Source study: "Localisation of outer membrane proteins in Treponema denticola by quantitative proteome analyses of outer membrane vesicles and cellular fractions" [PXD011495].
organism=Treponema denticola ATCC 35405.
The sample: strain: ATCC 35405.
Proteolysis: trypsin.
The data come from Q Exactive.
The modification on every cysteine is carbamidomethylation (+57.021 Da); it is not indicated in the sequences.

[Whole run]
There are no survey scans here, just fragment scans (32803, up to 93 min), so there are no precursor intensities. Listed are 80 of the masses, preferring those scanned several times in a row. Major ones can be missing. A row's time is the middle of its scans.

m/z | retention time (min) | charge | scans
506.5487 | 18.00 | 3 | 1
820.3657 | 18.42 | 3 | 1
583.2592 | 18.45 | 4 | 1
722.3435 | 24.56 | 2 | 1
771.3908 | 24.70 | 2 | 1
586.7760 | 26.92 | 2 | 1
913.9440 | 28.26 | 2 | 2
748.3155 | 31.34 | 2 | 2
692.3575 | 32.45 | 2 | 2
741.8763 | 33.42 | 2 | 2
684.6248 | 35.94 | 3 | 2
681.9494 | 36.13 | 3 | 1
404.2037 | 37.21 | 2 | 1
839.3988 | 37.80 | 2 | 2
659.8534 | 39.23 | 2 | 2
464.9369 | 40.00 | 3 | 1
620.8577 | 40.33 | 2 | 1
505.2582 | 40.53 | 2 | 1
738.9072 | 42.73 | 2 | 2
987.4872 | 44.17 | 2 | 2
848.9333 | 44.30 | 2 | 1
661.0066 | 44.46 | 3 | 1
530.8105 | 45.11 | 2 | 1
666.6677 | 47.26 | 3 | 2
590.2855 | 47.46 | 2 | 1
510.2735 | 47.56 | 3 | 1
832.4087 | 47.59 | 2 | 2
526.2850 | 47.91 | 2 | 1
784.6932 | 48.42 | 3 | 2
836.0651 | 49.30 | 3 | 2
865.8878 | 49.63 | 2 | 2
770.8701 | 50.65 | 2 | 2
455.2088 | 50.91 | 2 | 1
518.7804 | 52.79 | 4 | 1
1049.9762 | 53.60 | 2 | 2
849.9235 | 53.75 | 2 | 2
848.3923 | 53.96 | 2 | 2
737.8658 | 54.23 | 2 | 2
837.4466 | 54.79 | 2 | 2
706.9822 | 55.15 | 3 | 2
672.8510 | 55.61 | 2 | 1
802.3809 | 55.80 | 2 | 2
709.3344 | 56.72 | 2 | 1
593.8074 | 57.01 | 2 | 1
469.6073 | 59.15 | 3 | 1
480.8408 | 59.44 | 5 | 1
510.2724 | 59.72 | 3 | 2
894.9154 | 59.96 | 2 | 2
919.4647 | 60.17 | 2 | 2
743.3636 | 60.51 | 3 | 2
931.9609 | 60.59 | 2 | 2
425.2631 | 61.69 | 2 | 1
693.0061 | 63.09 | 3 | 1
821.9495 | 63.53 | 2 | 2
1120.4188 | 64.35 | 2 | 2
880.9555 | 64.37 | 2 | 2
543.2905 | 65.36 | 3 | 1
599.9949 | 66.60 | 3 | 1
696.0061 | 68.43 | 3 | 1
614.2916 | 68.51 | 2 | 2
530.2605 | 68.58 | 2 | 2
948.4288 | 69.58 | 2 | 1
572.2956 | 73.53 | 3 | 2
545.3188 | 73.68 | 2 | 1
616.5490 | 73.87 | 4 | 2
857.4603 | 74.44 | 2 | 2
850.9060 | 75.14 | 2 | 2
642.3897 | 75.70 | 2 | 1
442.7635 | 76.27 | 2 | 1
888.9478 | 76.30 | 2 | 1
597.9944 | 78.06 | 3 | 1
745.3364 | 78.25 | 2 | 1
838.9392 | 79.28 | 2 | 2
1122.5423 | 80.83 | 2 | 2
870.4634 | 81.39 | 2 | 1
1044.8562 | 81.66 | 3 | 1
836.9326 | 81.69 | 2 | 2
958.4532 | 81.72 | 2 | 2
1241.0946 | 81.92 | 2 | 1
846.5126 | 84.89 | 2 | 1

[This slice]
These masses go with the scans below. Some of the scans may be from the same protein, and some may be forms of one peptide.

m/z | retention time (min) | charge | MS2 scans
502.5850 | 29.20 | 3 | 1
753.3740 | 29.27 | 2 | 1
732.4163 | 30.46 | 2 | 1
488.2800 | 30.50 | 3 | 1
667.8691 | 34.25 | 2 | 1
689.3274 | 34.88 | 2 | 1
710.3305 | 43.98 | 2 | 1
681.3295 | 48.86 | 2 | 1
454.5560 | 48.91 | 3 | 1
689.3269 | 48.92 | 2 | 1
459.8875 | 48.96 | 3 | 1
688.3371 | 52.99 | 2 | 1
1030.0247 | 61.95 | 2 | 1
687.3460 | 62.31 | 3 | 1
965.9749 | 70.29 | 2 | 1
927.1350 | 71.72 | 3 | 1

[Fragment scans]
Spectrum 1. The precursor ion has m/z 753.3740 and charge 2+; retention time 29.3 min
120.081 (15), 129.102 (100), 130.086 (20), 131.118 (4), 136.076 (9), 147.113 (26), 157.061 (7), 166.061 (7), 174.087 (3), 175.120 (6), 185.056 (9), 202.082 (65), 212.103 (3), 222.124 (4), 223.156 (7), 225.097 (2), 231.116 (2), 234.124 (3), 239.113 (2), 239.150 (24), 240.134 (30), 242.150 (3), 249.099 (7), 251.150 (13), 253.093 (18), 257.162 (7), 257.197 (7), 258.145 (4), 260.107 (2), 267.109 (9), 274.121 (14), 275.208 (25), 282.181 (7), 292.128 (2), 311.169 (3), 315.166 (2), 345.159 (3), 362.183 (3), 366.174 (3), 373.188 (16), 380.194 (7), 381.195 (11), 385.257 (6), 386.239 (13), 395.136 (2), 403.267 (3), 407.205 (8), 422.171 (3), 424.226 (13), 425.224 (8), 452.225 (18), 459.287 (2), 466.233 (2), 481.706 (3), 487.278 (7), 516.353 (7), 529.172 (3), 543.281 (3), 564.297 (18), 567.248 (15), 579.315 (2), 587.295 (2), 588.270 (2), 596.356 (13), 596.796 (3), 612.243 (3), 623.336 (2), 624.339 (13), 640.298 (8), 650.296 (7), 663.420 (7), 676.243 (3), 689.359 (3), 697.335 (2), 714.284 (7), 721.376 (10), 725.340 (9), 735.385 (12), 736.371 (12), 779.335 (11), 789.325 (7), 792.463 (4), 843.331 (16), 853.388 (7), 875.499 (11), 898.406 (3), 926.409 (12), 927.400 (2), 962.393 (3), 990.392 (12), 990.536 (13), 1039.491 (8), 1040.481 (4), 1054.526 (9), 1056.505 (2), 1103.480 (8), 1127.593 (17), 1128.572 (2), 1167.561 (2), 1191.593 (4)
Ranking: {"SNIHDM(ox)EFLQKK": "firm, 99%"}
From: 8-amino-7-oxononanoate synthase (TDE_2194, Q73KM3)
Assigned peaks: imm. F (120.081) | y1-H2O (129.102) | y1-NH3 (130.086) | y1 (147.113) | a2 (174.087) | b2-NH3 (185.056) | b2 (202.082) | y2-H2O (257.197) | y2 (275.208) | b3 (315.166) | y3-H2O (385.257) | y3-NH3 (386.239) | y3 (403.267) | b7(2+) (422.171) | b4 (452.225) | y4 (516.353) | HDM(ox)E internal (529.172) | b5 (567.248) | y9-H2O(2+) (587.295) | y5 (663.420) | b6 (714.284) | p-CH4SO(2+) (721.376) | b7-CH4SO (779.335) | y6 (792.463) | b7 (843.331) | y7-CH4SO (875.499) | b8 (990.392) | b9-CH4SO (1039.491) | y8 (1054.526) | b9 (1103.480) | y9-CH4SO (1127.593) | y9 (1191.593)

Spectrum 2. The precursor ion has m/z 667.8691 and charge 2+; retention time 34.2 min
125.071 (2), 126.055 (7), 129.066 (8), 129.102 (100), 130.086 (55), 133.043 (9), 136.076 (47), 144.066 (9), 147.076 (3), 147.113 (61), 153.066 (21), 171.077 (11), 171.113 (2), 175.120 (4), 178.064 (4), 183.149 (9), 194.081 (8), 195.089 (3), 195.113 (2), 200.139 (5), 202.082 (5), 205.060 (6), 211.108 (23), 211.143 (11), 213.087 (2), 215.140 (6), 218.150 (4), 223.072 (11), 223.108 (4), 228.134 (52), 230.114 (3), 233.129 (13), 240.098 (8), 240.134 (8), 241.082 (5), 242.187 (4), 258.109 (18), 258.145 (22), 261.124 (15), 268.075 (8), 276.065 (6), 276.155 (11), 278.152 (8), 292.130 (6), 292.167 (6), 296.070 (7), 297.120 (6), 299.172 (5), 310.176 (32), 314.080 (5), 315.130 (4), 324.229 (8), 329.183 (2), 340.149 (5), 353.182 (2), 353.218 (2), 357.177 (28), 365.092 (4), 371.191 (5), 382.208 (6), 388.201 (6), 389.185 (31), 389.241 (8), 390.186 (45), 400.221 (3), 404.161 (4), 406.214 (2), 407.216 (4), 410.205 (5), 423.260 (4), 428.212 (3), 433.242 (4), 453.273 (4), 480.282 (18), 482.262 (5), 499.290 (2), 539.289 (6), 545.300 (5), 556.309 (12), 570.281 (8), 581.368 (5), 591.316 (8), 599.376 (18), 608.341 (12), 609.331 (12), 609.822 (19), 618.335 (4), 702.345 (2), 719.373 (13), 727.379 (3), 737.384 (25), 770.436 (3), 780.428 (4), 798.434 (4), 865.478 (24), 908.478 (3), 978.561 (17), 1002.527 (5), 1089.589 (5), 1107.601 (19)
Ranking: {"VQELKEQGLYK": "firm, 99%"}
From: 8-amino-7-oxononanoate synthase (TDE_2194, Q73KM3)
Assigned peaks: y1-H2O (129.102) | y1-NH3 (130.086) | imm. Y (136.076) | y1 (147.113) | GL internal (171.113) | a2 (200.139) | b2-NH3 (211.108) | b2 (228.134) | QE-CO internal (230.114) | QE-H2O internal (240.098) | KE-H2O internal (240.134) | LK internal (242.187) | QE internal (258.109) | KE internal (258.145) | y2-H2O (292.167) | EQG-H2O internal (297.120) | QGL internal (299.172) | y2 (310.176) | EQG internal (315.130) | a3 (329.183) | b3-NH3 (340.149) | QEL-H2O internal (353.182) | b3 (357.177) | QEL internal (371.191) | y3 (423.260) | EQGL internal (428.212) | y7(2+) (433.242) | y4 (480.282) | QELK internal (499.290) | y9-H2O(2+) (545.300) | y5-NH3 (591.316) | y5 (608.341) | y10-H2O(2+) (609.331) | y10-NH3(2+) (609.822) | y10(2+) (618.335) | y6-H2O (719.373) | y6 (737.384) | y7 (865.478) | y8 (978.561) | y9-H2O (1089.589) | y9 (1107.601)

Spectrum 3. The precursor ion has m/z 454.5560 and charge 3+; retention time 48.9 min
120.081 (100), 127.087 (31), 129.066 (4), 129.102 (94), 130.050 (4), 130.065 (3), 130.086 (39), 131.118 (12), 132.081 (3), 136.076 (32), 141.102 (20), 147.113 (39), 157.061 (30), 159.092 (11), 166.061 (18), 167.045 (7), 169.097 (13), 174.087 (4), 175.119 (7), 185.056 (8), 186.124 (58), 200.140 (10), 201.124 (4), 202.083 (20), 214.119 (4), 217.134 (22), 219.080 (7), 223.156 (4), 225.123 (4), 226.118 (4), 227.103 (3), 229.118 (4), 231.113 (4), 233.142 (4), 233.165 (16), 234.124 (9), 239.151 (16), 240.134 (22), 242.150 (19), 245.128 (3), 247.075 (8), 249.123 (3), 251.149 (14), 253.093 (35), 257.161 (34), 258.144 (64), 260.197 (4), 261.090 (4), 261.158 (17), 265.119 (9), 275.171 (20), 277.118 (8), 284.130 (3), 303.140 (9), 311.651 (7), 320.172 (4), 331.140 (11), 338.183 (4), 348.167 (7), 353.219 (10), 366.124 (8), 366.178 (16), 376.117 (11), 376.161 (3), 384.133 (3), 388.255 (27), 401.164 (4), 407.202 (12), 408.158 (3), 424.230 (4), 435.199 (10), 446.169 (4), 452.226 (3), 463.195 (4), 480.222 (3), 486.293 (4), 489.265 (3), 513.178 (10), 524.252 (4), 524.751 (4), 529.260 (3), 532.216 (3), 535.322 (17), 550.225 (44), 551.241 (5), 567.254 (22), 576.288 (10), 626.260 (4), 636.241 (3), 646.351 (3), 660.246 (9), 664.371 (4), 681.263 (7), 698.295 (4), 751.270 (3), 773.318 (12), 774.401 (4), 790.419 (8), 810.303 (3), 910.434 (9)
Against scan 1, the neutral mass is about 144.09 Da lighter. The peaks in common include that scan's b2, b4, b5 and y1. Shifted by that mass: that scan's y8 to 910.434 (y7 here).
Ranking: {"SNIHDMEFLQK": "firm, 99%"}
From: 8-amino-7-oxononanoate synthase (TDE_2194, Q73KM3)
Assigned peaks: imm. F (120.081) | y1-H2O (129.102) | y1-NH3 (130.086) | y1 (147.113) | a2 (174.087) | b2-NH3 (185.056) | b2 (202.083) | y2-H2O (257.161) | y2-NH3 (258.144) | y2 (275.171) | b5(2+) (284.130) | IHD internal (366.178) | DME internal (376.117) | HDM internal (384.133) | y3 (388.255) | MEF internal (408.158) | a4 (424.230) | b4-NH3 (435.199) | b4 (452.226) | NIHD internal (480.222) | HDME internal (513.178) | y8(2+) (524.252) | y8(2+)+i (524.751) | y4 (535.322) | b5-NH3 (550.225) | b5 (567.254) | y5-H2O (646.351) | y5 (664.371) | b6-NH3 (681.263) | b6 (698.295) | b7-NH3 (810.303) | y7 (910.434)

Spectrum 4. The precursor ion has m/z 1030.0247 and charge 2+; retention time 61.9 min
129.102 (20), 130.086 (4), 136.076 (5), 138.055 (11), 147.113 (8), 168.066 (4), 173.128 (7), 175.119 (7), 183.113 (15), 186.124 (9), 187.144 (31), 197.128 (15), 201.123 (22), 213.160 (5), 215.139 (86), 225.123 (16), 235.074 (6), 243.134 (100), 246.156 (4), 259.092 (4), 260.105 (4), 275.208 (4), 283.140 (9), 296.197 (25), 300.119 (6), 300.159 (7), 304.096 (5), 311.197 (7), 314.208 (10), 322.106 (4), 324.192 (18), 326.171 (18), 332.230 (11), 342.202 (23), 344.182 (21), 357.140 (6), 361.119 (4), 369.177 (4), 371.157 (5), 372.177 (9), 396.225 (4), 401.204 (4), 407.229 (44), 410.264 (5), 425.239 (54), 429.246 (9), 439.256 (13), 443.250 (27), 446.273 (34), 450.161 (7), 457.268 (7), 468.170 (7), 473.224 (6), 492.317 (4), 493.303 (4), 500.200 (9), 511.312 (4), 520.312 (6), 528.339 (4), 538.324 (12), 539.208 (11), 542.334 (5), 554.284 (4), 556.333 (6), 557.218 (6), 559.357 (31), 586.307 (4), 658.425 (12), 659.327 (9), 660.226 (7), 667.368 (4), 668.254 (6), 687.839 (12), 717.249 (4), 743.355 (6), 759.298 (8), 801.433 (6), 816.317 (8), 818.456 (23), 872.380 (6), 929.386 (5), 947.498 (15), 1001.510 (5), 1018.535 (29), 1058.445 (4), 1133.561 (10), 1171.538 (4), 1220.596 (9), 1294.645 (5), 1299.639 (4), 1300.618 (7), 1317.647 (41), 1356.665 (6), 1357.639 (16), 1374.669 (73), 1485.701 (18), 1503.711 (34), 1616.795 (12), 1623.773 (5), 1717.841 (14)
Ranking: {"ELVTLEGPSDAECVINGKK": "firm, 99%"}
From: 8-amino-7-oxononanoate synthase (TDE_2194, Q73KM3)
Assigned peaks: y1-H2O (129.102) | y1-NH3 (130.086) | y1 (147.113) | VT-CO internal (173.128) | VT-H2O internal (183.113) | GK internal (186.124) | VT internal (201.123) | LV internal (213.160) | a2 (215.139) | b2-H2O (225.123) | b2 (243.134) | CV internal (260.105) | y2 (275.208) | PSD internal (300.119) | a3 (314.208) | b3-H2O (324.192) | TLE-H2O internal (326.171) | y3 (332.230) | b3 (342.202) | TLE internal (344.182) | GPSD internal (357.140) | AEC internal (361.119) | EGPS internal (371.157) | TLEG internal (401.204) | b4-H2O (425.239) | y4-NH3 (429.246) | b4 (443.250) | y4 (446.273) | PSDAE internal (500.200) | a5 (528.339) | b5-H2O (538.324) | y5-NH3 (542.334) | b5 (556.333) | y5 (559.357) | y6 (658.425) | y12(2+) (659.327) | PSDAEC internal (660.226) | b6-H2O (667.368) | y13(2+) (687.839) | y14-H2O(2+) (743.355) | y7-NH3 (801.433) | y7 (818.456) | y8 (947.498) | y9-NH3 (1001.510) | y9 (1018.535) | y10 (1133.561) | y11 (1220.596) | y12-H2O (1299.639) | y12-NH3 (1300.618) | y12 (1317.647) | y13-H2O (1356.665) | y13-NH3 (1357.639) | y13 (1374.669) | y14-H2O (1485.701) | y14 (1503.711) | y15 (1616.795) | y16 (1717.841)

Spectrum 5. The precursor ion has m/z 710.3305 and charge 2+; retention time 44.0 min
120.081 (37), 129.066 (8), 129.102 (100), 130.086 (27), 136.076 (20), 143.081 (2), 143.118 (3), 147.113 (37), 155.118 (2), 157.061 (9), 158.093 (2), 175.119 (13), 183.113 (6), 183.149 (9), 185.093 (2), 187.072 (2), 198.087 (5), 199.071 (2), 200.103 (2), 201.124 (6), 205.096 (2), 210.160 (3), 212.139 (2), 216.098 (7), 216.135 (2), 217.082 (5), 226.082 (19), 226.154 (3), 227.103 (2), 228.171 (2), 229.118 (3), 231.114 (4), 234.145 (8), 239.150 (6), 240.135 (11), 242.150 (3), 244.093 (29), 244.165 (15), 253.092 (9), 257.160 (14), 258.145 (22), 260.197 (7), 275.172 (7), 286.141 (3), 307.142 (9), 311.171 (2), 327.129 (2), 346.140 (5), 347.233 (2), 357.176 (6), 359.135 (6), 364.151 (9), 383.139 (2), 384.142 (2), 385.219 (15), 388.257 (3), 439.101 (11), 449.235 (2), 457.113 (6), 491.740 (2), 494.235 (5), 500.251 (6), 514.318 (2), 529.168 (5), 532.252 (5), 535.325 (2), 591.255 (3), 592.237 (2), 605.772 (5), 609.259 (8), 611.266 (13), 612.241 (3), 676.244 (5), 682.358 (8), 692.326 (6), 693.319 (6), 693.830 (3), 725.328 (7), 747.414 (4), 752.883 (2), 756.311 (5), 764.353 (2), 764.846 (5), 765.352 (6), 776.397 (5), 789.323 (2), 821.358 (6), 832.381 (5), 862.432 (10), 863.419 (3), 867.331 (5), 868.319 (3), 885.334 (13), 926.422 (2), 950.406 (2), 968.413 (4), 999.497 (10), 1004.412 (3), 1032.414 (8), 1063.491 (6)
Against scan 3, this peptide measures about 58.00 Da heavier. The peaks in common include that scan's y1, y2, y3 and y4. Moved by the same mass: that scan's b6 to 756.311.
Ranking: {"(ac)-SNIHDM(ox)EFLQK": "firm, 99%"}
From: 8-amino-7-oxononanoate synthase (TDE_2194, Q73KM3)
Assigned peaks: imm. F (120.081) | y1-H2O (129.102) | y1-NH3 (130.086) | y1 (147.113) | a2 (216.098) | b2-H2O (226.082) | b2 (244.093) | y2-H2O (257.160) | y2-NH3 (258.145) | y2 (275.172) | b3 (357.176) | y3 (388.257) | b4 (494.235) | y8-CH4SO(2+) (500.251) | HDM(ox)E internal (529.168) | y8(2+) (532.252) | y4 (535.325) | b5-H2O (591.255) | b5-NH3 (592.237) | b5 (609.259) | b6 (756.311) | y7-CH4SO (862.432) | b7-H2O (867.331) | b7-NH3 (868.319) | b7 (885.334) | y7 (926.422) | b8-CH4SO (968.413) | y8-CH4SO (999.497) | a8 (1004.412) | b8 (1032.414) | y8 (1063.491)

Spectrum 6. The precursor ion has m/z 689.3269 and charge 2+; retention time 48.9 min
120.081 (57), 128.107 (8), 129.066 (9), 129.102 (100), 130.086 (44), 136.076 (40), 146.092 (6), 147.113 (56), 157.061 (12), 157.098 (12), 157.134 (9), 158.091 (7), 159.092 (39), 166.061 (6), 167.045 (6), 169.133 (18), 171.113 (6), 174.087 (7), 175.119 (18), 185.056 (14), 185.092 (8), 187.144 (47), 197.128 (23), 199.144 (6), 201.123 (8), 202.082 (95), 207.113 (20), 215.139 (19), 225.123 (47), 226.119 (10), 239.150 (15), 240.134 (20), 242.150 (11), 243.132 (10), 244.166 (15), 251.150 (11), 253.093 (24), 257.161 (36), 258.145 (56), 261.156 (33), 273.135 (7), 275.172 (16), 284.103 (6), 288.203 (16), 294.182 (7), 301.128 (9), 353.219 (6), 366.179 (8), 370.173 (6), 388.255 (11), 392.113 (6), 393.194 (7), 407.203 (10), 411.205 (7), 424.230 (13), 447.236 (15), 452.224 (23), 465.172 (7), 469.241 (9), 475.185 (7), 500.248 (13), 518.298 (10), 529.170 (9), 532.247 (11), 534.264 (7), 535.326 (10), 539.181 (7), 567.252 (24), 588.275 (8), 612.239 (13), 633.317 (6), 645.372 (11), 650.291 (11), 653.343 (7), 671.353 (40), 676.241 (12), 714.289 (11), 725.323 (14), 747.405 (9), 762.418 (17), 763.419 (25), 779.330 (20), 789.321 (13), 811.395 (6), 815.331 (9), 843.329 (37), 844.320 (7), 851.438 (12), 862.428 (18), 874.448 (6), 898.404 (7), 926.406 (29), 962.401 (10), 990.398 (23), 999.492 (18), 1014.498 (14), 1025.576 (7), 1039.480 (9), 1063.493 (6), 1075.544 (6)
Compared with scan 3, this peptide measures about 15.99 Da heavier. Recurring here: scan 3's b2, b4, b5, y1, y2, y3 and y4. Shifted by that mass, divided by the ion's charge: scan 3's b6 to 714.289, y8(2+) to 532.247.
Ranking: {"SNIHDM(ox)EFLQK": "firm, 99%"}
From: 8-amino-7-oxononanoate synthase (TDE_2194, Q73KM3)
Assigned peaks: imm. F (120.081) | y1-H2O (129.102) | y1-NH3 (130.086) | y1 (147.113) | a2 (174.087) | b2-NH3 (185.056) | b2 (202.082) | y2-H2O (257.161) | y2-NH3 (258.145) | y2 (275.172) | IHD internal (366.179) | y3 (388.255) | DM(ox)E internal (392.113) | a4 (424.230) | b4 (452.224) | y8-CH4SO(2+) (500.248) | y4-NH3 (518.298) | HDM(ox)E internal (529.170) | y8(2+) (532.247) | y4 (535.326) | DM(ox)EF internal (539.181) | b5 (567.252) | b6-CH4SO (650.291) | b6 (714.289) | y6-CH4SO (747.405) | b7-CH4SO (779.330) | y6 (811.395) | a7 (815.331) | b7 (843.329) | y7-CH4SO (862.428) | b8-CH4SO (926.406) | a8 (962.401) | b8 (990.398) | y8-CH4SO (999.492) | b9-CH4SO (1039.480) | y8 (1063.493)

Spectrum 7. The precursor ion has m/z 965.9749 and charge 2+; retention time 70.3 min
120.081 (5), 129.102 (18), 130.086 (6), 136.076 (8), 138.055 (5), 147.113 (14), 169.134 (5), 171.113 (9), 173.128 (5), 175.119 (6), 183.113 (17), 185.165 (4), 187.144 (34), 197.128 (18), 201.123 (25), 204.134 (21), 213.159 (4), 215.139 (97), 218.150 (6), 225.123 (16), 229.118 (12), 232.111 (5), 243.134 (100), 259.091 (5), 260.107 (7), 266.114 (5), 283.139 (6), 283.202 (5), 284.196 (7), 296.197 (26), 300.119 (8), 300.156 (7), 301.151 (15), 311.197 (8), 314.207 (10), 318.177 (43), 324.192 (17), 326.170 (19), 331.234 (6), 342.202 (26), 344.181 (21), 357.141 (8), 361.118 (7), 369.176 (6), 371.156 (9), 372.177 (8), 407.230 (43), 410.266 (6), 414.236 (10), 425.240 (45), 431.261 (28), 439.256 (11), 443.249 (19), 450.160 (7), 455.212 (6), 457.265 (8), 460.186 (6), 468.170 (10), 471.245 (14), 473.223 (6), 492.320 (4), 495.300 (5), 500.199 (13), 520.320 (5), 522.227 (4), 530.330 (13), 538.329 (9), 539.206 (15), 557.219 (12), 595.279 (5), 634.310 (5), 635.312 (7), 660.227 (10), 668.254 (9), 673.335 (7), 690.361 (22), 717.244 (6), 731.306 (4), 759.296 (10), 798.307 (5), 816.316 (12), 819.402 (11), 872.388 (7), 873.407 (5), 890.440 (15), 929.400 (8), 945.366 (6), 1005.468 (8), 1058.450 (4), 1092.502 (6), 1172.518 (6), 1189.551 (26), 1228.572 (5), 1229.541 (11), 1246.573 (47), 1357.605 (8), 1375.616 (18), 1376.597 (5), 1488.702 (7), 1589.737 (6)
Against scan 4, this peptide measures about 128.10 Da lighter. Shared peaks include scan 4's b2, b3, b4 and y1. Shifted by that mass: that scan's y3 to 204.134 (y2 here), y4 to 318.177 (y3 here), y5 to 431.261 (y4 here), y6 to 530.330 (y5 here), y7 to 690.361 (y6 here).
Ranking: {"ELVTLEGPSDAECVINGK": "firm, 99%"}
From: 8-amino-7-oxononanoate synthase (TDE_2194, Q73KM3)
Assigned peaks: y1-H2O (129.102) | y1-NH3 (130.086) | y1 (147.113) | VT-CO internal (173.128) | VT-H2O internal (183.113) | LV-CO internal (185.165) | VT internal (201.123) | y2 (204.134) | LV internal (213.159) | a2 (215.139) | b2-H2O (225.123) | CV-CO internal (232.111) | b2 (243.134) | CV internal (260.107) | PSD internal (300.119) | LEG internal (300.156) | y3-NH3 (301.151) | a3 (314.207) | y3 (318.177) | b3-H2O (324.192) | TLE-H2O internal (326.170) | b3 (342.202) | TLE internal (344.181) | GPSD internal (357.141) | AEC internal (361.118) | EGPS internal (371.156) | y4-NH3 (414.236) | b4-H2O (425.240) | y4 (431.261) | b4 (443.249) | AECV internal (460.186) | PSDAE internal (500.199) | y5 (530.330) | y11(2+) (595.279) | PSDAEC internal (660.227) | y6-NH3 (673.335) | y6 (690.361) | y7 (819.402) | y8-NH3 (873.407) | y8 (890.440) | y9 (1005.468) | y10 (1092.502) | y11-NH3 (1172.518) | y11 (1189.551) | y12-H2O (1228.572) | y12-NH3 (1229.541) | y12 (1246.573) | y13-H2O (1357.605) | y13 (1375.616) | y14 (1488.702) | y15 (1589.737)

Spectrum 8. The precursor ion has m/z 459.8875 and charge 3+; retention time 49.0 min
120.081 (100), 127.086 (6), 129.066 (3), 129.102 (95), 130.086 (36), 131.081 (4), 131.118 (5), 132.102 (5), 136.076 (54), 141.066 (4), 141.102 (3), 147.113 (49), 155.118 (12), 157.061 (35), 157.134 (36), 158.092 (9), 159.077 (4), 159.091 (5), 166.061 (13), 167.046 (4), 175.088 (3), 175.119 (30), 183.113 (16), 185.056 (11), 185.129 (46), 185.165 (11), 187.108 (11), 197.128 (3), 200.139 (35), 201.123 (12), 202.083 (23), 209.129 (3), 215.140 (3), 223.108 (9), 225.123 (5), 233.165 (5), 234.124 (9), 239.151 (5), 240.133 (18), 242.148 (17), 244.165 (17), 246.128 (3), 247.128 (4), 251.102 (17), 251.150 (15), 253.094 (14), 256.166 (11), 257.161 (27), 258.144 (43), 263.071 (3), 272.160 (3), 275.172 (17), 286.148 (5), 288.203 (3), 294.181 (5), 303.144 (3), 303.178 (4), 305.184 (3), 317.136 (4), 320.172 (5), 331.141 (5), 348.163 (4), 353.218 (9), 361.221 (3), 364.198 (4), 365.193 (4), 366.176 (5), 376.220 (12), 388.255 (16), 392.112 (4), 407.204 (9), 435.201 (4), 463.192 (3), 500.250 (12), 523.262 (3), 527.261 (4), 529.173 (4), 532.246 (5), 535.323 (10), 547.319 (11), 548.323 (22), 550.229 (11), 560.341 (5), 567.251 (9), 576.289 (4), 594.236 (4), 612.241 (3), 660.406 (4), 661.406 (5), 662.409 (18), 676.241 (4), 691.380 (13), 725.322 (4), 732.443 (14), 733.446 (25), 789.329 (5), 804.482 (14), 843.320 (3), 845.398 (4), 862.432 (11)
The same neutral mass as scan 6, at another charge and at about the same time. Recurring here: that scan's b2, b5, y1, y2, y3, y4 and y8(2+).
Ranking: {"SNIHDM(ox)EFLQK": "firm, 99%"}
From: 8-amino-7-oxononanoate synthase (TDE_2194, Q73KM3)
Assigned peaks: imm. F (120.081) | y1-H2O (129.102) | y1-NH3 (130.086) | y1 (147.113) | b2-NH3 (185.056) | b2 (202.083) | y2-H2O (257.161) | y2-NH3 (258.144) | y2 (275.172) | NIH internal (365.193) | IHD internal (366.176) | y3 (388.255) | DM(ox)E internal (392.112) | b4-NH3 (435.201) | y8-CH4SO(2+) (500.250) | HDM(ox)E internal (529.173) | y8(2+) (532.246) | y4 (535.323) | b5-NH3 (550.229) | b5 (567.251) | y7-CH4SO (862.432)
Probably mixed in: NLMAIAGTK (2+), giving y3 (305.184) | y4 (376.220) | y6 (560.341) | y7 (691.380)

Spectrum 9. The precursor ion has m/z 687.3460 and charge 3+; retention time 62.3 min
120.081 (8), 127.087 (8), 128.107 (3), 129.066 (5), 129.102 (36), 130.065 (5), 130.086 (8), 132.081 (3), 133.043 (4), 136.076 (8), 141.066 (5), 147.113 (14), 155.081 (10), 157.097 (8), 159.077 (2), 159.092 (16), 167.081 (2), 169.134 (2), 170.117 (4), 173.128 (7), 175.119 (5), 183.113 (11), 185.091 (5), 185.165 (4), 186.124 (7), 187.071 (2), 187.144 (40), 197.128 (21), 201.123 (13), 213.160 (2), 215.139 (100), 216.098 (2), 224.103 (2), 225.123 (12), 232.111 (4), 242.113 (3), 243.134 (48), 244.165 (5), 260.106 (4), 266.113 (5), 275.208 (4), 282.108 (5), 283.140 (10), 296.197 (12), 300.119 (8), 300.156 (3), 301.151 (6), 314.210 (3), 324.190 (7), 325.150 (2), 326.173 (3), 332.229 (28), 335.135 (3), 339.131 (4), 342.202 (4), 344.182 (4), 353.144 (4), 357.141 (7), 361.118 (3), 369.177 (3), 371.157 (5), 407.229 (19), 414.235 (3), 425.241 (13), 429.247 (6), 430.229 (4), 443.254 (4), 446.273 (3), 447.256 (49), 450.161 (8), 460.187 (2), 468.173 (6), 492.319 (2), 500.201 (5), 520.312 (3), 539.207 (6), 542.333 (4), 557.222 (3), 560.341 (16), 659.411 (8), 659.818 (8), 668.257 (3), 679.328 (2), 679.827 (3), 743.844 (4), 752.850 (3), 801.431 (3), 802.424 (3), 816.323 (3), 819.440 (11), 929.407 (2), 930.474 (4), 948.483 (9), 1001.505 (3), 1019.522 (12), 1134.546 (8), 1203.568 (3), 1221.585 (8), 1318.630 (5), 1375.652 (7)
Relative to scan 4, the neutral mass is about 0.98 Da heavier. Recurring here: that scan's b2, b3, b4, y1, y2 and y3. Shifted by that mass: that scan's y4 to 447.256, y5 to 560.341, y6 to 659.411, y7 to 819.440, y8 to 948.483.
Ranking: {"ELVTLEGPSDAECVIN(deam)GKK": "firm, 99%"}
From: 8-amino-7-oxononanoate synthase (TDE_2194, Q73KM3)
Assigned peaks: GP-CO internal (127.087) | y1-H2O (129.102) | y1-NH3 (130.086) | imm. C(cam) (133.043) | y1 (147.113) | GP internal (155.081) | PS-CO internal (157.097) | EG-CO internal (159.077) | PS-H2O internal (167.081) | VT-CO internal (173.128) | VT-H2O internal (183.113) | PS internal (185.091) | LV-CO internal (185.165) | GK internal (186.124) | EG internal (187.071) | VT internal (201.123) | LV internal (213.160) | a2 (215.139) | GPS-H2O internal (224.103) | b2-H2O (225.123) | CV-CO internal (232.111) | GPS internal (242.113) | b2 (243.134) | CV internal (260.106) | y2 (275.208) | PSD-H2O internal (282.108) | PSD internal (300.119) | LEG internal (300.156) | N(deam)GK internal (301.151) | a3 (314.210) | b3-H2O (324.190) | TLE-H2O internal (326.173) | y3 (332.229) | b3 (342.202) | TLE internal (344.182) | GPSD internal (357.141) | AEC internal (361.118) | EGPS internal (371.157) | IN(deam)GK internal (414.235) | b4-H2O (425.241) | y4-H2O (429.247) | y4-NH3 (430.229) | b4 (443.254) | y4 (447.256) | AECV internal (460.187) | PSDAE internal (500.201) | y5 (560.341) | y6 (659.411) | y12(2+) (659.818) | y13-H2O(2+) (679.328) | y13-H2O(2+)+i (679.827) | y14-H2O(2+) (743.844) | y14(2+) (752.850) | y7 (819.440) | y8-H2O (930.474) | y8 (948.483) | y9-H2O (1001.505) | y9 (1019.522) | y10 (1134.546) | y11-H2O (1203.568) | y11 (1221.585) | y12 (1318.630) | y13 (1375.652)

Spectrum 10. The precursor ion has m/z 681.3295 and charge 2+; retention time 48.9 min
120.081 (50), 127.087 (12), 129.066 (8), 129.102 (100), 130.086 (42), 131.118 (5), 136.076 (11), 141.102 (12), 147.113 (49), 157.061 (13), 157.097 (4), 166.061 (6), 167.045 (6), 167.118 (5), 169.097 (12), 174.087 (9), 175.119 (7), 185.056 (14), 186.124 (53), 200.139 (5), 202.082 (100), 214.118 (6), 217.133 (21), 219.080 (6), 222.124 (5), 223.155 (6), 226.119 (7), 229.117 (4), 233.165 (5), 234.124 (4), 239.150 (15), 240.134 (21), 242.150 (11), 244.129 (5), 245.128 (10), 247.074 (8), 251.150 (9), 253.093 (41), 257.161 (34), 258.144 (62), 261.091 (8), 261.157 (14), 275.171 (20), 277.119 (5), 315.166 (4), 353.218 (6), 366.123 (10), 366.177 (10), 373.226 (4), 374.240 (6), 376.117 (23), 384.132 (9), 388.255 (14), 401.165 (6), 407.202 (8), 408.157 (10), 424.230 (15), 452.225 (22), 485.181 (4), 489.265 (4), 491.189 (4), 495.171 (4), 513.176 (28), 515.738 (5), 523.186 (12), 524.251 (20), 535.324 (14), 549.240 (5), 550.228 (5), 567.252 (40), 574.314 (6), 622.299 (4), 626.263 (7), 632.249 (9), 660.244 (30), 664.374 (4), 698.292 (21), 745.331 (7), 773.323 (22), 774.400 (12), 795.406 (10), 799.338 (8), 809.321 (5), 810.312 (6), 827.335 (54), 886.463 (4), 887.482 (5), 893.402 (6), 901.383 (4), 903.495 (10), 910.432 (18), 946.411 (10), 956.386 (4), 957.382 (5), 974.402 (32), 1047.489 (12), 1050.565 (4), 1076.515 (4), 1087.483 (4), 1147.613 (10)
The same neutral mass as scan 3, at another charge and at about the same time. Recurring here: scan 3's b5, b6, y1, y2, y3, y4, y7 and y8(2+).
Ranking: {"SNIHDMEFLQK": "firm, 99%"}
From: 8-amino-7-oxononanoate synthase (TDE_2194, Q73KM3)
Assigned peaks: imm. F (120.081) | y1-H2O (129.102) | y1-NH3 (130.086) | y1 (147.113) | a2 (174.087) | b2-NH3 (185.056) | b2 (202.082) | DM-CO internal (219.080) | IH-CO internal (223.155) | LQ internal (242.150) | DM internal (247.074) | IH internal (251.150) | HD internal (253.093) | y2-H2O (257.161) | y2-NH3 (258.144) | ME internal (261.091) | y2 (275.171) | EF internal (277.119) | b3 (315.166) | IHD internal (366.177) | DME internal (376.117) | HDM internal (384.132) | y3 (388.255) | MEF internal (408.157) | a4 (424.230) | b4 (452.225) | HDME internal (513.176) | y8-NH3(2+) (515.738) | DMEF internal (523.186) | y8(2+) (524.251) | y4 (535.324) | b5-H2O (549.240) | b5-NH3 (550.228) | b5 (567.252) | b6 (698.292) | y6 (795.406) | a7 (799.338) | b7-H2O (809.321) | b7-NH3 (810.312) | b7 (827.335) | y7-NH3 (893.402) | y7 (910.432) | a8 (946.411) | b8-H2O (956.386) | b8-NH3 (957.382) | b8 (974.402) | y8 (1047.489) | b9 (1087.483)

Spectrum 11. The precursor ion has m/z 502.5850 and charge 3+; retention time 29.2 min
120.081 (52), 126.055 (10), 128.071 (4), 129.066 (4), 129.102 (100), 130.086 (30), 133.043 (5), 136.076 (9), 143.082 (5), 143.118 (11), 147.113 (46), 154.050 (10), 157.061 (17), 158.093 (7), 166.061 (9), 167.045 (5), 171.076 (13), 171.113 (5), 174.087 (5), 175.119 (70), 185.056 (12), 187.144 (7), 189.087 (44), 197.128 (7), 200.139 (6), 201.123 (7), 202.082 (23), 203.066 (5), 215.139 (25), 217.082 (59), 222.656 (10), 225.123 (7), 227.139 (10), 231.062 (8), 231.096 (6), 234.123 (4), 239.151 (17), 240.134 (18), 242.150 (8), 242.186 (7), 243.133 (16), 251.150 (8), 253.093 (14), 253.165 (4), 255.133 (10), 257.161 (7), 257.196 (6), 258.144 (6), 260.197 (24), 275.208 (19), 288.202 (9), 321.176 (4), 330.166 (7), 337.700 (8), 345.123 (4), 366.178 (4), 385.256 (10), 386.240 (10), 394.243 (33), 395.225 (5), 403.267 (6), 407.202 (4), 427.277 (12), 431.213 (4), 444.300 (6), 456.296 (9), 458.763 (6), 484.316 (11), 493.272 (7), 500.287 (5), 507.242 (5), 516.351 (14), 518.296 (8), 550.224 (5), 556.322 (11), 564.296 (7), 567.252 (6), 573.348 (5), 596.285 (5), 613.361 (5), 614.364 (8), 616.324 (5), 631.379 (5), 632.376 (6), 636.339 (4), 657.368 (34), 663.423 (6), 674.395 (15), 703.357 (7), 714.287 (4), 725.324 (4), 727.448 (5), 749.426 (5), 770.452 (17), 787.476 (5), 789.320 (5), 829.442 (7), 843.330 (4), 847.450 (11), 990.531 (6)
Same neutral mass as scan 1, in a different charge state and at about the same time. Shared peaks include scan 1's b5, b6, b7, y1, y2, y3, y4 and y5.
Ranking: {"SNIHDM(ox)EFLQKK": "firm, 99%"}
From: 8-amino-7-oxononanoate synthase (TDE_2194, Q73KM3)
Assigned peaks: imm. F (120.081) | y1-H2O (129.102) | y1-NH3 (130.086) | y1 (147.113) | a2 (174.087) | b2-NH3 (185.056) | b2 (202.082) | y2-H2O (257.196) | y2 (275.208) | IHD internal (366.178) | y3-H2O (385.256) | y3-NH3 (386.240) | y3 (403.267) | y4 (516.351) | b5-NH3 (550.224) | b5 (567.252) | y5 (663.423) | b6 (714.287) | b7 (843.330) | y8-CH4SO (990.531)

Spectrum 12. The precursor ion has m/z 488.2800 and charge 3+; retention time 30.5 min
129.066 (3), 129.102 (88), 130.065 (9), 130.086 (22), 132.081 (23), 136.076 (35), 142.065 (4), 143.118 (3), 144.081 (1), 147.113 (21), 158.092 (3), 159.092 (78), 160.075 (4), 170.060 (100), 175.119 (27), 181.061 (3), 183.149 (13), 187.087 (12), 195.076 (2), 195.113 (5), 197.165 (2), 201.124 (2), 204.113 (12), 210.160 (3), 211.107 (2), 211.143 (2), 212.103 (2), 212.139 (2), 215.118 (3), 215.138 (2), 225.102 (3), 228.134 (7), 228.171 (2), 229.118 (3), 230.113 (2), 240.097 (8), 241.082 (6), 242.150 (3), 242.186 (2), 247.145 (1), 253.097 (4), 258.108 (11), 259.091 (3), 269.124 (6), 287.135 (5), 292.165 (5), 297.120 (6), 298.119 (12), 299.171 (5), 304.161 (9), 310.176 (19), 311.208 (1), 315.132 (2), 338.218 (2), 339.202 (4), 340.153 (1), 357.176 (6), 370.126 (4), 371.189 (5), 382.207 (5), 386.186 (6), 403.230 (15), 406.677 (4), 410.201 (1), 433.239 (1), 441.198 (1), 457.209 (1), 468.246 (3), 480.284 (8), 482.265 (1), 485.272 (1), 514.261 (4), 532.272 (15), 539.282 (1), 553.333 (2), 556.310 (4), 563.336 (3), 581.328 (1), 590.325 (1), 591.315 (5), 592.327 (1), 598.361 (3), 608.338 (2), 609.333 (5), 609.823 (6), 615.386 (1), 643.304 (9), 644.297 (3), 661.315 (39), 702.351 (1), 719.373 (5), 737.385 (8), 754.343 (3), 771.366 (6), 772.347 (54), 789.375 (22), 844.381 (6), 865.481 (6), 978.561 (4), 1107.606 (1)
Compared with scan 2, the neutral mass is about 128.09 Da heavier. Shared peaks include that scan's y2, y4, y5, y6, y7, y7(2+), y8 and y9. Moved by the same mass: that scan's b3 to 485.272 (b4 here).
Ranking: {"KVQELKEQGLYK": "firm, 99%"}
From: 8-amino-7-oxononanoate synthase (TDE_2194, Q73KM3)
Assigned peaks: y1-H2O (129.102) | y1-NH3 (130.086) | imm. Y (136.076) | y1 (147.113) | b2-H2O (210.160) | b2-NH3 (211.143) | b2 (228.171) | y2-H2O (292.165) | y2 (310.176) | b3-H2O (338.218) | b3-NH3 (339.202) | y7(2+) (433.239) | b4-NH3 (468.246) | y4 (480.284) | b4 (485.272) | b5-NH3 (581.328) | y5-NH3 (591.315) | b5 (598.361) | y5 (608.338) | y10-H2O(2+) (609.333) | y10-NH3(2+) (609.823) | y6-H2O (719.373) | y6 (737.385) | y7 (865.481) | y8 (978.561) | y9 (1107.606)
Probably mixed in: WQEEVER (2+), giving y1 (175.119) | y2 (304.161) | y3 (403.230) | y4 (532.272) | y5 (661.315) | y6 (789.375)

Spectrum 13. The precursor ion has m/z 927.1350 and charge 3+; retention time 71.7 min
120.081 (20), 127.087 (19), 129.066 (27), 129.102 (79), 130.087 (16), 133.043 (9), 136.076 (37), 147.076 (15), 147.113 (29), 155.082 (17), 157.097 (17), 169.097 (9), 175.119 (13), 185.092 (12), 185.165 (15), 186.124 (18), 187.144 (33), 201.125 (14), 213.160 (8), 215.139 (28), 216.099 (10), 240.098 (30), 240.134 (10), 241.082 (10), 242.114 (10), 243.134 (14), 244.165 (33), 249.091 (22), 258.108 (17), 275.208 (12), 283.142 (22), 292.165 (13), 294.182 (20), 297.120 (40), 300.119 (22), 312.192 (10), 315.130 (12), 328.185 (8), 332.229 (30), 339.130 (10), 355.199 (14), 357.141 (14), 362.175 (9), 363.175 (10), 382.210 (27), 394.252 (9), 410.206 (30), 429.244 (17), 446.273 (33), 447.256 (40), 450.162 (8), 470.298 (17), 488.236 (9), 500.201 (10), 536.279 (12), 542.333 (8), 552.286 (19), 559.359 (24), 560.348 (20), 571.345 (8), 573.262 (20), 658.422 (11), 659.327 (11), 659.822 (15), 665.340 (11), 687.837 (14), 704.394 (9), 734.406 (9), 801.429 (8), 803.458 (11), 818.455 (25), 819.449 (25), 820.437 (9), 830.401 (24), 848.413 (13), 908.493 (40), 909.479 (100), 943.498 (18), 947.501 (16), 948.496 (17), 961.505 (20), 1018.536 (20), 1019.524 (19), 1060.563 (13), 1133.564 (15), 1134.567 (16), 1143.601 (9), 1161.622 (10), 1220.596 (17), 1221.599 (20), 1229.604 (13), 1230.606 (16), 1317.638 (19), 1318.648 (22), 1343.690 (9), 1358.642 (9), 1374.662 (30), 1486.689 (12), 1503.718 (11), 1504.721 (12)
Ranking: {"EQGLYKELVTLEGPSDAECVINGKK picked at isotope +2": "good, 90%"}
From: 8-amino-7-oxononanoate synthase (TDE_2194, Q73KM3)
Assigned peaks: y1-H2O (129.102) | y1-NH3 (130.087) | imm. C(cam) (133.043) | imm. Y (136.076) | y1 (147.113) | b2-H2O (240.098) | b2-NH3 (241.082) | GPS internal (242.114) | b2 (258.108) | y2 (275.208) | b3-H2O (297.120) | PSD internal (300.119) | b3 (315.130) | y3 (332.229) | GPSD internal (357.141) | b4-H2O (410.206) | y4-NH3 (429.244) | y4 (446.273) | KELV internal (470.298) | PSDAE internal (500.201) | y5-NH3 (542.333) | y5 (559.359) | b5-H2O (573.262) | y6 (658.422) | y12(2+) (659.327) | y13(2+) (687.837) | y7-NH3 (801.429) | y7 (818.455) | b7-H2O (830.401) | b7 (848.413) | b8-H2O (943.498) | y8 (947.501) | b8 (961.505) | y9 (1018.536) | b9 (1060.563) | y10 (1133.564) | y10+i (1134.567) | b10-H2O (1143.601) | b10 (1161.622) | y11 (1220.596) | y11+i (1221.599) | y12 (1317.638) | y12+i (1318.648) | y13 (1374.662) | y14-NH3 (1486.689) | y14 (1503.718) | y14+i (1504.721)

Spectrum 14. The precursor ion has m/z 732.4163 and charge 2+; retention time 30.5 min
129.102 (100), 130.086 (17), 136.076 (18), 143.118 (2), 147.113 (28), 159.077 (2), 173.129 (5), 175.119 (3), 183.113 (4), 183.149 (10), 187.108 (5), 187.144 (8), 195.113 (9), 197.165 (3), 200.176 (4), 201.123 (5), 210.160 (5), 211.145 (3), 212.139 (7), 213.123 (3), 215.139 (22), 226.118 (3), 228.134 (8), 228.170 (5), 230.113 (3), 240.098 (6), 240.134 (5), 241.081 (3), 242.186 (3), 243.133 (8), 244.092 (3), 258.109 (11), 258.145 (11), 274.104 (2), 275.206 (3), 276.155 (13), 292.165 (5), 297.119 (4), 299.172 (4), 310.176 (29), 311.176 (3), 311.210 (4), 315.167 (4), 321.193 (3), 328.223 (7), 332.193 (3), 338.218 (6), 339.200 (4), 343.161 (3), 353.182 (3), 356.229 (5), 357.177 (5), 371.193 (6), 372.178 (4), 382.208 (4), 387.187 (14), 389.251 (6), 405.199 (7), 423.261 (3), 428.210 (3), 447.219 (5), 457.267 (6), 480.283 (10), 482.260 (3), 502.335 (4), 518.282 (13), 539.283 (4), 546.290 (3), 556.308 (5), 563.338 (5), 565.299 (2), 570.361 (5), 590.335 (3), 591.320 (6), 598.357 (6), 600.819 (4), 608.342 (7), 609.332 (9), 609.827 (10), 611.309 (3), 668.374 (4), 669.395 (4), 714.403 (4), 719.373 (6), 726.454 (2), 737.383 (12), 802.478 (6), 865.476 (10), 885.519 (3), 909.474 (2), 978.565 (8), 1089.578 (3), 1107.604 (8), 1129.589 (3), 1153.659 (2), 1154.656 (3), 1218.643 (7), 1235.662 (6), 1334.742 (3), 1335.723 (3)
Ranking: {"KVQELKEQGLYK picked at isotope +1": "firm, 99%"}
From: 8-amino-7-oxononanoate synthase (TDE_2194, Q73KM3)
Assigned peaks: y1-H2O (129.102) | y1-NH3 (130.086) | imm. Y (136.076) | y1 (147.113) | a2 (200.176) | b2-H2O (210.160) | b2-NH3 (211.145) | b2 (228.170) | y2-H2O (292.165) | QGL internal (299.172) | y2 (310.176) | b3-H2O (338.218) | b3-NH3 (339.200) | QEL-H2O internal (353.182) | b3 (356.229) | VQE internal (357.177) | QEL internal (371.193) | y3 (423.261) | y4 (480.283) | a5 (570.361) | y5-NH3 (591.320) | b5 (598.357) | y5 (608.342) | y10-H2O(2+) (609.332) | y10-NH3(2+) (609.827) | y6-H2O (719.373) | b6 (726.454) | y6 (737.383) | y7 (865.476) | y8 (978.565) | y9 (1107.604) | b10 (1153.659) | b10+i (1154.656) | y10-NH3 (1218.643) | y10 (1235.662) | y11 (1334.742)

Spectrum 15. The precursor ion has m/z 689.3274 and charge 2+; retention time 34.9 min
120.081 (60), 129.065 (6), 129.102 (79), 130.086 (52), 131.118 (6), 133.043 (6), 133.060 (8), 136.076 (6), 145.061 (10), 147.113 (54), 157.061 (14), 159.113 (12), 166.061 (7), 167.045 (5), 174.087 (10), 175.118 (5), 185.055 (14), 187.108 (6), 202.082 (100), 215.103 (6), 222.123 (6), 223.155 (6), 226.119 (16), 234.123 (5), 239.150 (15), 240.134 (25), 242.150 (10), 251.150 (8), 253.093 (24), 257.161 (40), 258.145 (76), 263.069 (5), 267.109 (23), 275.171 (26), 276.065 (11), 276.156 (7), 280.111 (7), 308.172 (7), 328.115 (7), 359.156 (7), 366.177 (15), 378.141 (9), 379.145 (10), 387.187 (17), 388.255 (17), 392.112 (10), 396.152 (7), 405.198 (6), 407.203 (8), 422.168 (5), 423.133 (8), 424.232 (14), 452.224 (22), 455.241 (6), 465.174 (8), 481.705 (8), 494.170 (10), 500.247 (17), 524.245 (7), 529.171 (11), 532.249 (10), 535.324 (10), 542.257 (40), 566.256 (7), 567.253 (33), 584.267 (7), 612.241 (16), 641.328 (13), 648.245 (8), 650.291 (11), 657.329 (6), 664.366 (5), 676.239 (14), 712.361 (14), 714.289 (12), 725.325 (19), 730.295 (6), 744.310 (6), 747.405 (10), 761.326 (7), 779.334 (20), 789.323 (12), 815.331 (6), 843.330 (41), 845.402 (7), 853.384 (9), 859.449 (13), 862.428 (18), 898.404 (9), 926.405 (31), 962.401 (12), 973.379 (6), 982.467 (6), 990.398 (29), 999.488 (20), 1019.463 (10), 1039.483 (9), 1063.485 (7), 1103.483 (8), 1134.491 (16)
The same neutral mass as scan 8, at another charge, but 14 min earlier. Shared peaks include scan 8's b2, b5, y1, y2, y3, y4 and y8(2+).
Ranking: {"SNIHDM(ox)EFLQK": "firm, 99%"}
From: 8-amino-7-oxononanoate synthase (TDE_2194, Q73KM3)
Assigned peaks: imm. F (120.081) | y1-H2O (129.102) | y1-NH3 (130.086) | y1 (147.113) | a2 (174.087) | b2-NH3 (185.055) | b2 (202.082) | y2-H2O (257.161) | y2-NH3 (258.145) | y2 (275.171) | IHD internal (366.177) | y3 (388.255) | DM(ox)E internal (392.112) | b7(2+) (422.168) | a4 (424.232) | b4 (452.224) | y8-CH4SO(2+) (500.247) | HDM(ox)E internal (529.171) | y8(2+) (532.249) | y4 (535.324) | b5 (567.253) | b6-CH4SO (650.291) | p-CH4SO(2+) (657.329) | y5 (664.366) | b6 (714.289) | y6-CH4SO (747.405) | b7-CH4SO (779.334) | a7 (815.331) | b7 (843.330) | y7-CH4SO (862.428) | b8-CH4SO (926.405) | a8 (962.401) | b8-NH3 (973.379) | b8 (990.398) | y8-CH4SO (999.488) | b9-CH4SO (1039.483) | y8 (1063.485) | b9 (1103.483)
Probably mixed in: GSVDCFAVHEEK (2+), giving b2 (145.061) | y2 (276.156) | b4 (359.156) | y3 (405.198) | y4 (542.257) | y5 (641.328) | y6 (712.361) | y8 (1019.463) | y9 (1134.491)

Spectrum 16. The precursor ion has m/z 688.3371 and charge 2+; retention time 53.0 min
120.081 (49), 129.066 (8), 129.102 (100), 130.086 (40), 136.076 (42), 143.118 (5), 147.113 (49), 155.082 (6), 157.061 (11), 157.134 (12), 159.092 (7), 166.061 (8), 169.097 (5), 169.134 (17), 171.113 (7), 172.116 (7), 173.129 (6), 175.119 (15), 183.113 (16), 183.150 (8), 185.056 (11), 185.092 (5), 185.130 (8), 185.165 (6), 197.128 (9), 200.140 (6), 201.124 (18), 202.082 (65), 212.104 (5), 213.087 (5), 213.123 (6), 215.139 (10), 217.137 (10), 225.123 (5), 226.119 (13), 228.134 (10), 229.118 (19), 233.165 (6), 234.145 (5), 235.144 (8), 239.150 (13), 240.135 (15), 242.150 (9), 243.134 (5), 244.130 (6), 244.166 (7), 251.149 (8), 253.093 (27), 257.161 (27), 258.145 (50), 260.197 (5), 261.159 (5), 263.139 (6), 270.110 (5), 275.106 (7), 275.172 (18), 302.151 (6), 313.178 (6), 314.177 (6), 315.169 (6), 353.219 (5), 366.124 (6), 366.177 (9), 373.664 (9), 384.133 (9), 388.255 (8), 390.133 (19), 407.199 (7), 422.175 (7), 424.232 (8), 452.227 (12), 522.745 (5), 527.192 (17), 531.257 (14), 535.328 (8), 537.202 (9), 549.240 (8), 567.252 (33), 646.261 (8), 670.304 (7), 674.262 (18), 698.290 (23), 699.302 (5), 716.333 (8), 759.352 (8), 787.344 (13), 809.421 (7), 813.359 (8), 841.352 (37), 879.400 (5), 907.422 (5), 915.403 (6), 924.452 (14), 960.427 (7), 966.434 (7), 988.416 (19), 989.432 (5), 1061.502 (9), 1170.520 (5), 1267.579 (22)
Relative to scan 3, the neutral mass is about 14.01 Da heavier. Shared peaks include that scan's b2, b4, b5, b6, y1, y2, y3 and y4. Shifted by that mass, divided by the ion's charge: that scan's y7 to 924.452, y8(2+) to 531.257.
Ranking: {"SNIHDME(me)FLQK": "good, 90%"}
From: 8-amino-7-oxononanoate synthase (TDE_2194, Q73KM3)
Assigned peaks: imm. F (120.081) | y1-H2O (129.102) | y1-NH3 (130.086) | y1 (147.113) | b2-NH3 (185.056) | b2 (202.082) | y2-H2O (257.161) | y2-NH3 (258.145) | y2 (275.172) | b3 (315.169) | IHD internal (366.177) | HDM internal (384.133) | y3 (388.255) | DME(me) internal (390.133) | ME(me)F internal (422.175) | a4 (424.232) | b4 (452.227) | y8-NH3(2+) (522.745) | HDME(me) internal (527.192) | y8(2+) (531.257) | y4 (535.328) | DME(me)F internal (537.202) | b5-H2O (549.240) | b5 (567.252) | b6 (698.290) | y6 (809.421) | a7 (813.359) | b7 (841.352) | y7-NH3 (907.422) | y7 (924.452) | a8 (960.427) | b8 (988.416) | y8 (1061.502)

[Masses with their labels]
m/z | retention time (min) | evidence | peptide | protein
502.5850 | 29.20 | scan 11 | SNIHDM(ox)EFLQKK | TDE_2194
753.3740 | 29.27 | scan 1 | SNIHDM(ox)EFLQKK | TDE_2194
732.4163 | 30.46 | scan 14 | KVQELKEQGLYK picked at isotope +1 | TDE_2194
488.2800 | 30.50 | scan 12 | KVQELKEQGLYK | TDE_2194
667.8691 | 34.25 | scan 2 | VQELKEQGLYK | TDE_2194
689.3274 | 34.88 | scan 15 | SNIHDM(ox)EFLQK | TDE_2194
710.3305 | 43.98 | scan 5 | (ac)-SNIHDM(ox)EFLQK | TDE_2194
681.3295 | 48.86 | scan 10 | SNIHDMEFLQK | TDE_2194
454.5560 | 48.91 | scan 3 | SNIHDMEFLQK | TDE_2194
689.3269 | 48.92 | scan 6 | SNIHDM(ox)EFLQK | TDE_2194
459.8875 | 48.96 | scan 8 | SNIHDM(ox)EFLQK | TDE_2194
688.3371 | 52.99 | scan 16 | SNIHDME(me)FLQK | TDE_2194
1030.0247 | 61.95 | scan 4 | ELVTLEGPSDAECVINGKK | TDE_2194
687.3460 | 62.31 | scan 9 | ELVTLEGPSDAECVIN(deam)GKK | TDE_2194
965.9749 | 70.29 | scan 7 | ELVTLEGPSDAECVINGK | TDE_2194
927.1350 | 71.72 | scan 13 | EQGLYKELVTLEGPSDAECVINGKK picked at isotope +2 | TDE_2194

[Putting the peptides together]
- Scans 1, 2, 3, 4, 5, 6, 7, 8, 9, 10, 11, 12, 13, 14, 15 and 16: 7 peptides of 8-amino-7-oxononanoate synthase (TDE_2194, Q73KM3). These scans cover residues 2-43 of its 395 residues.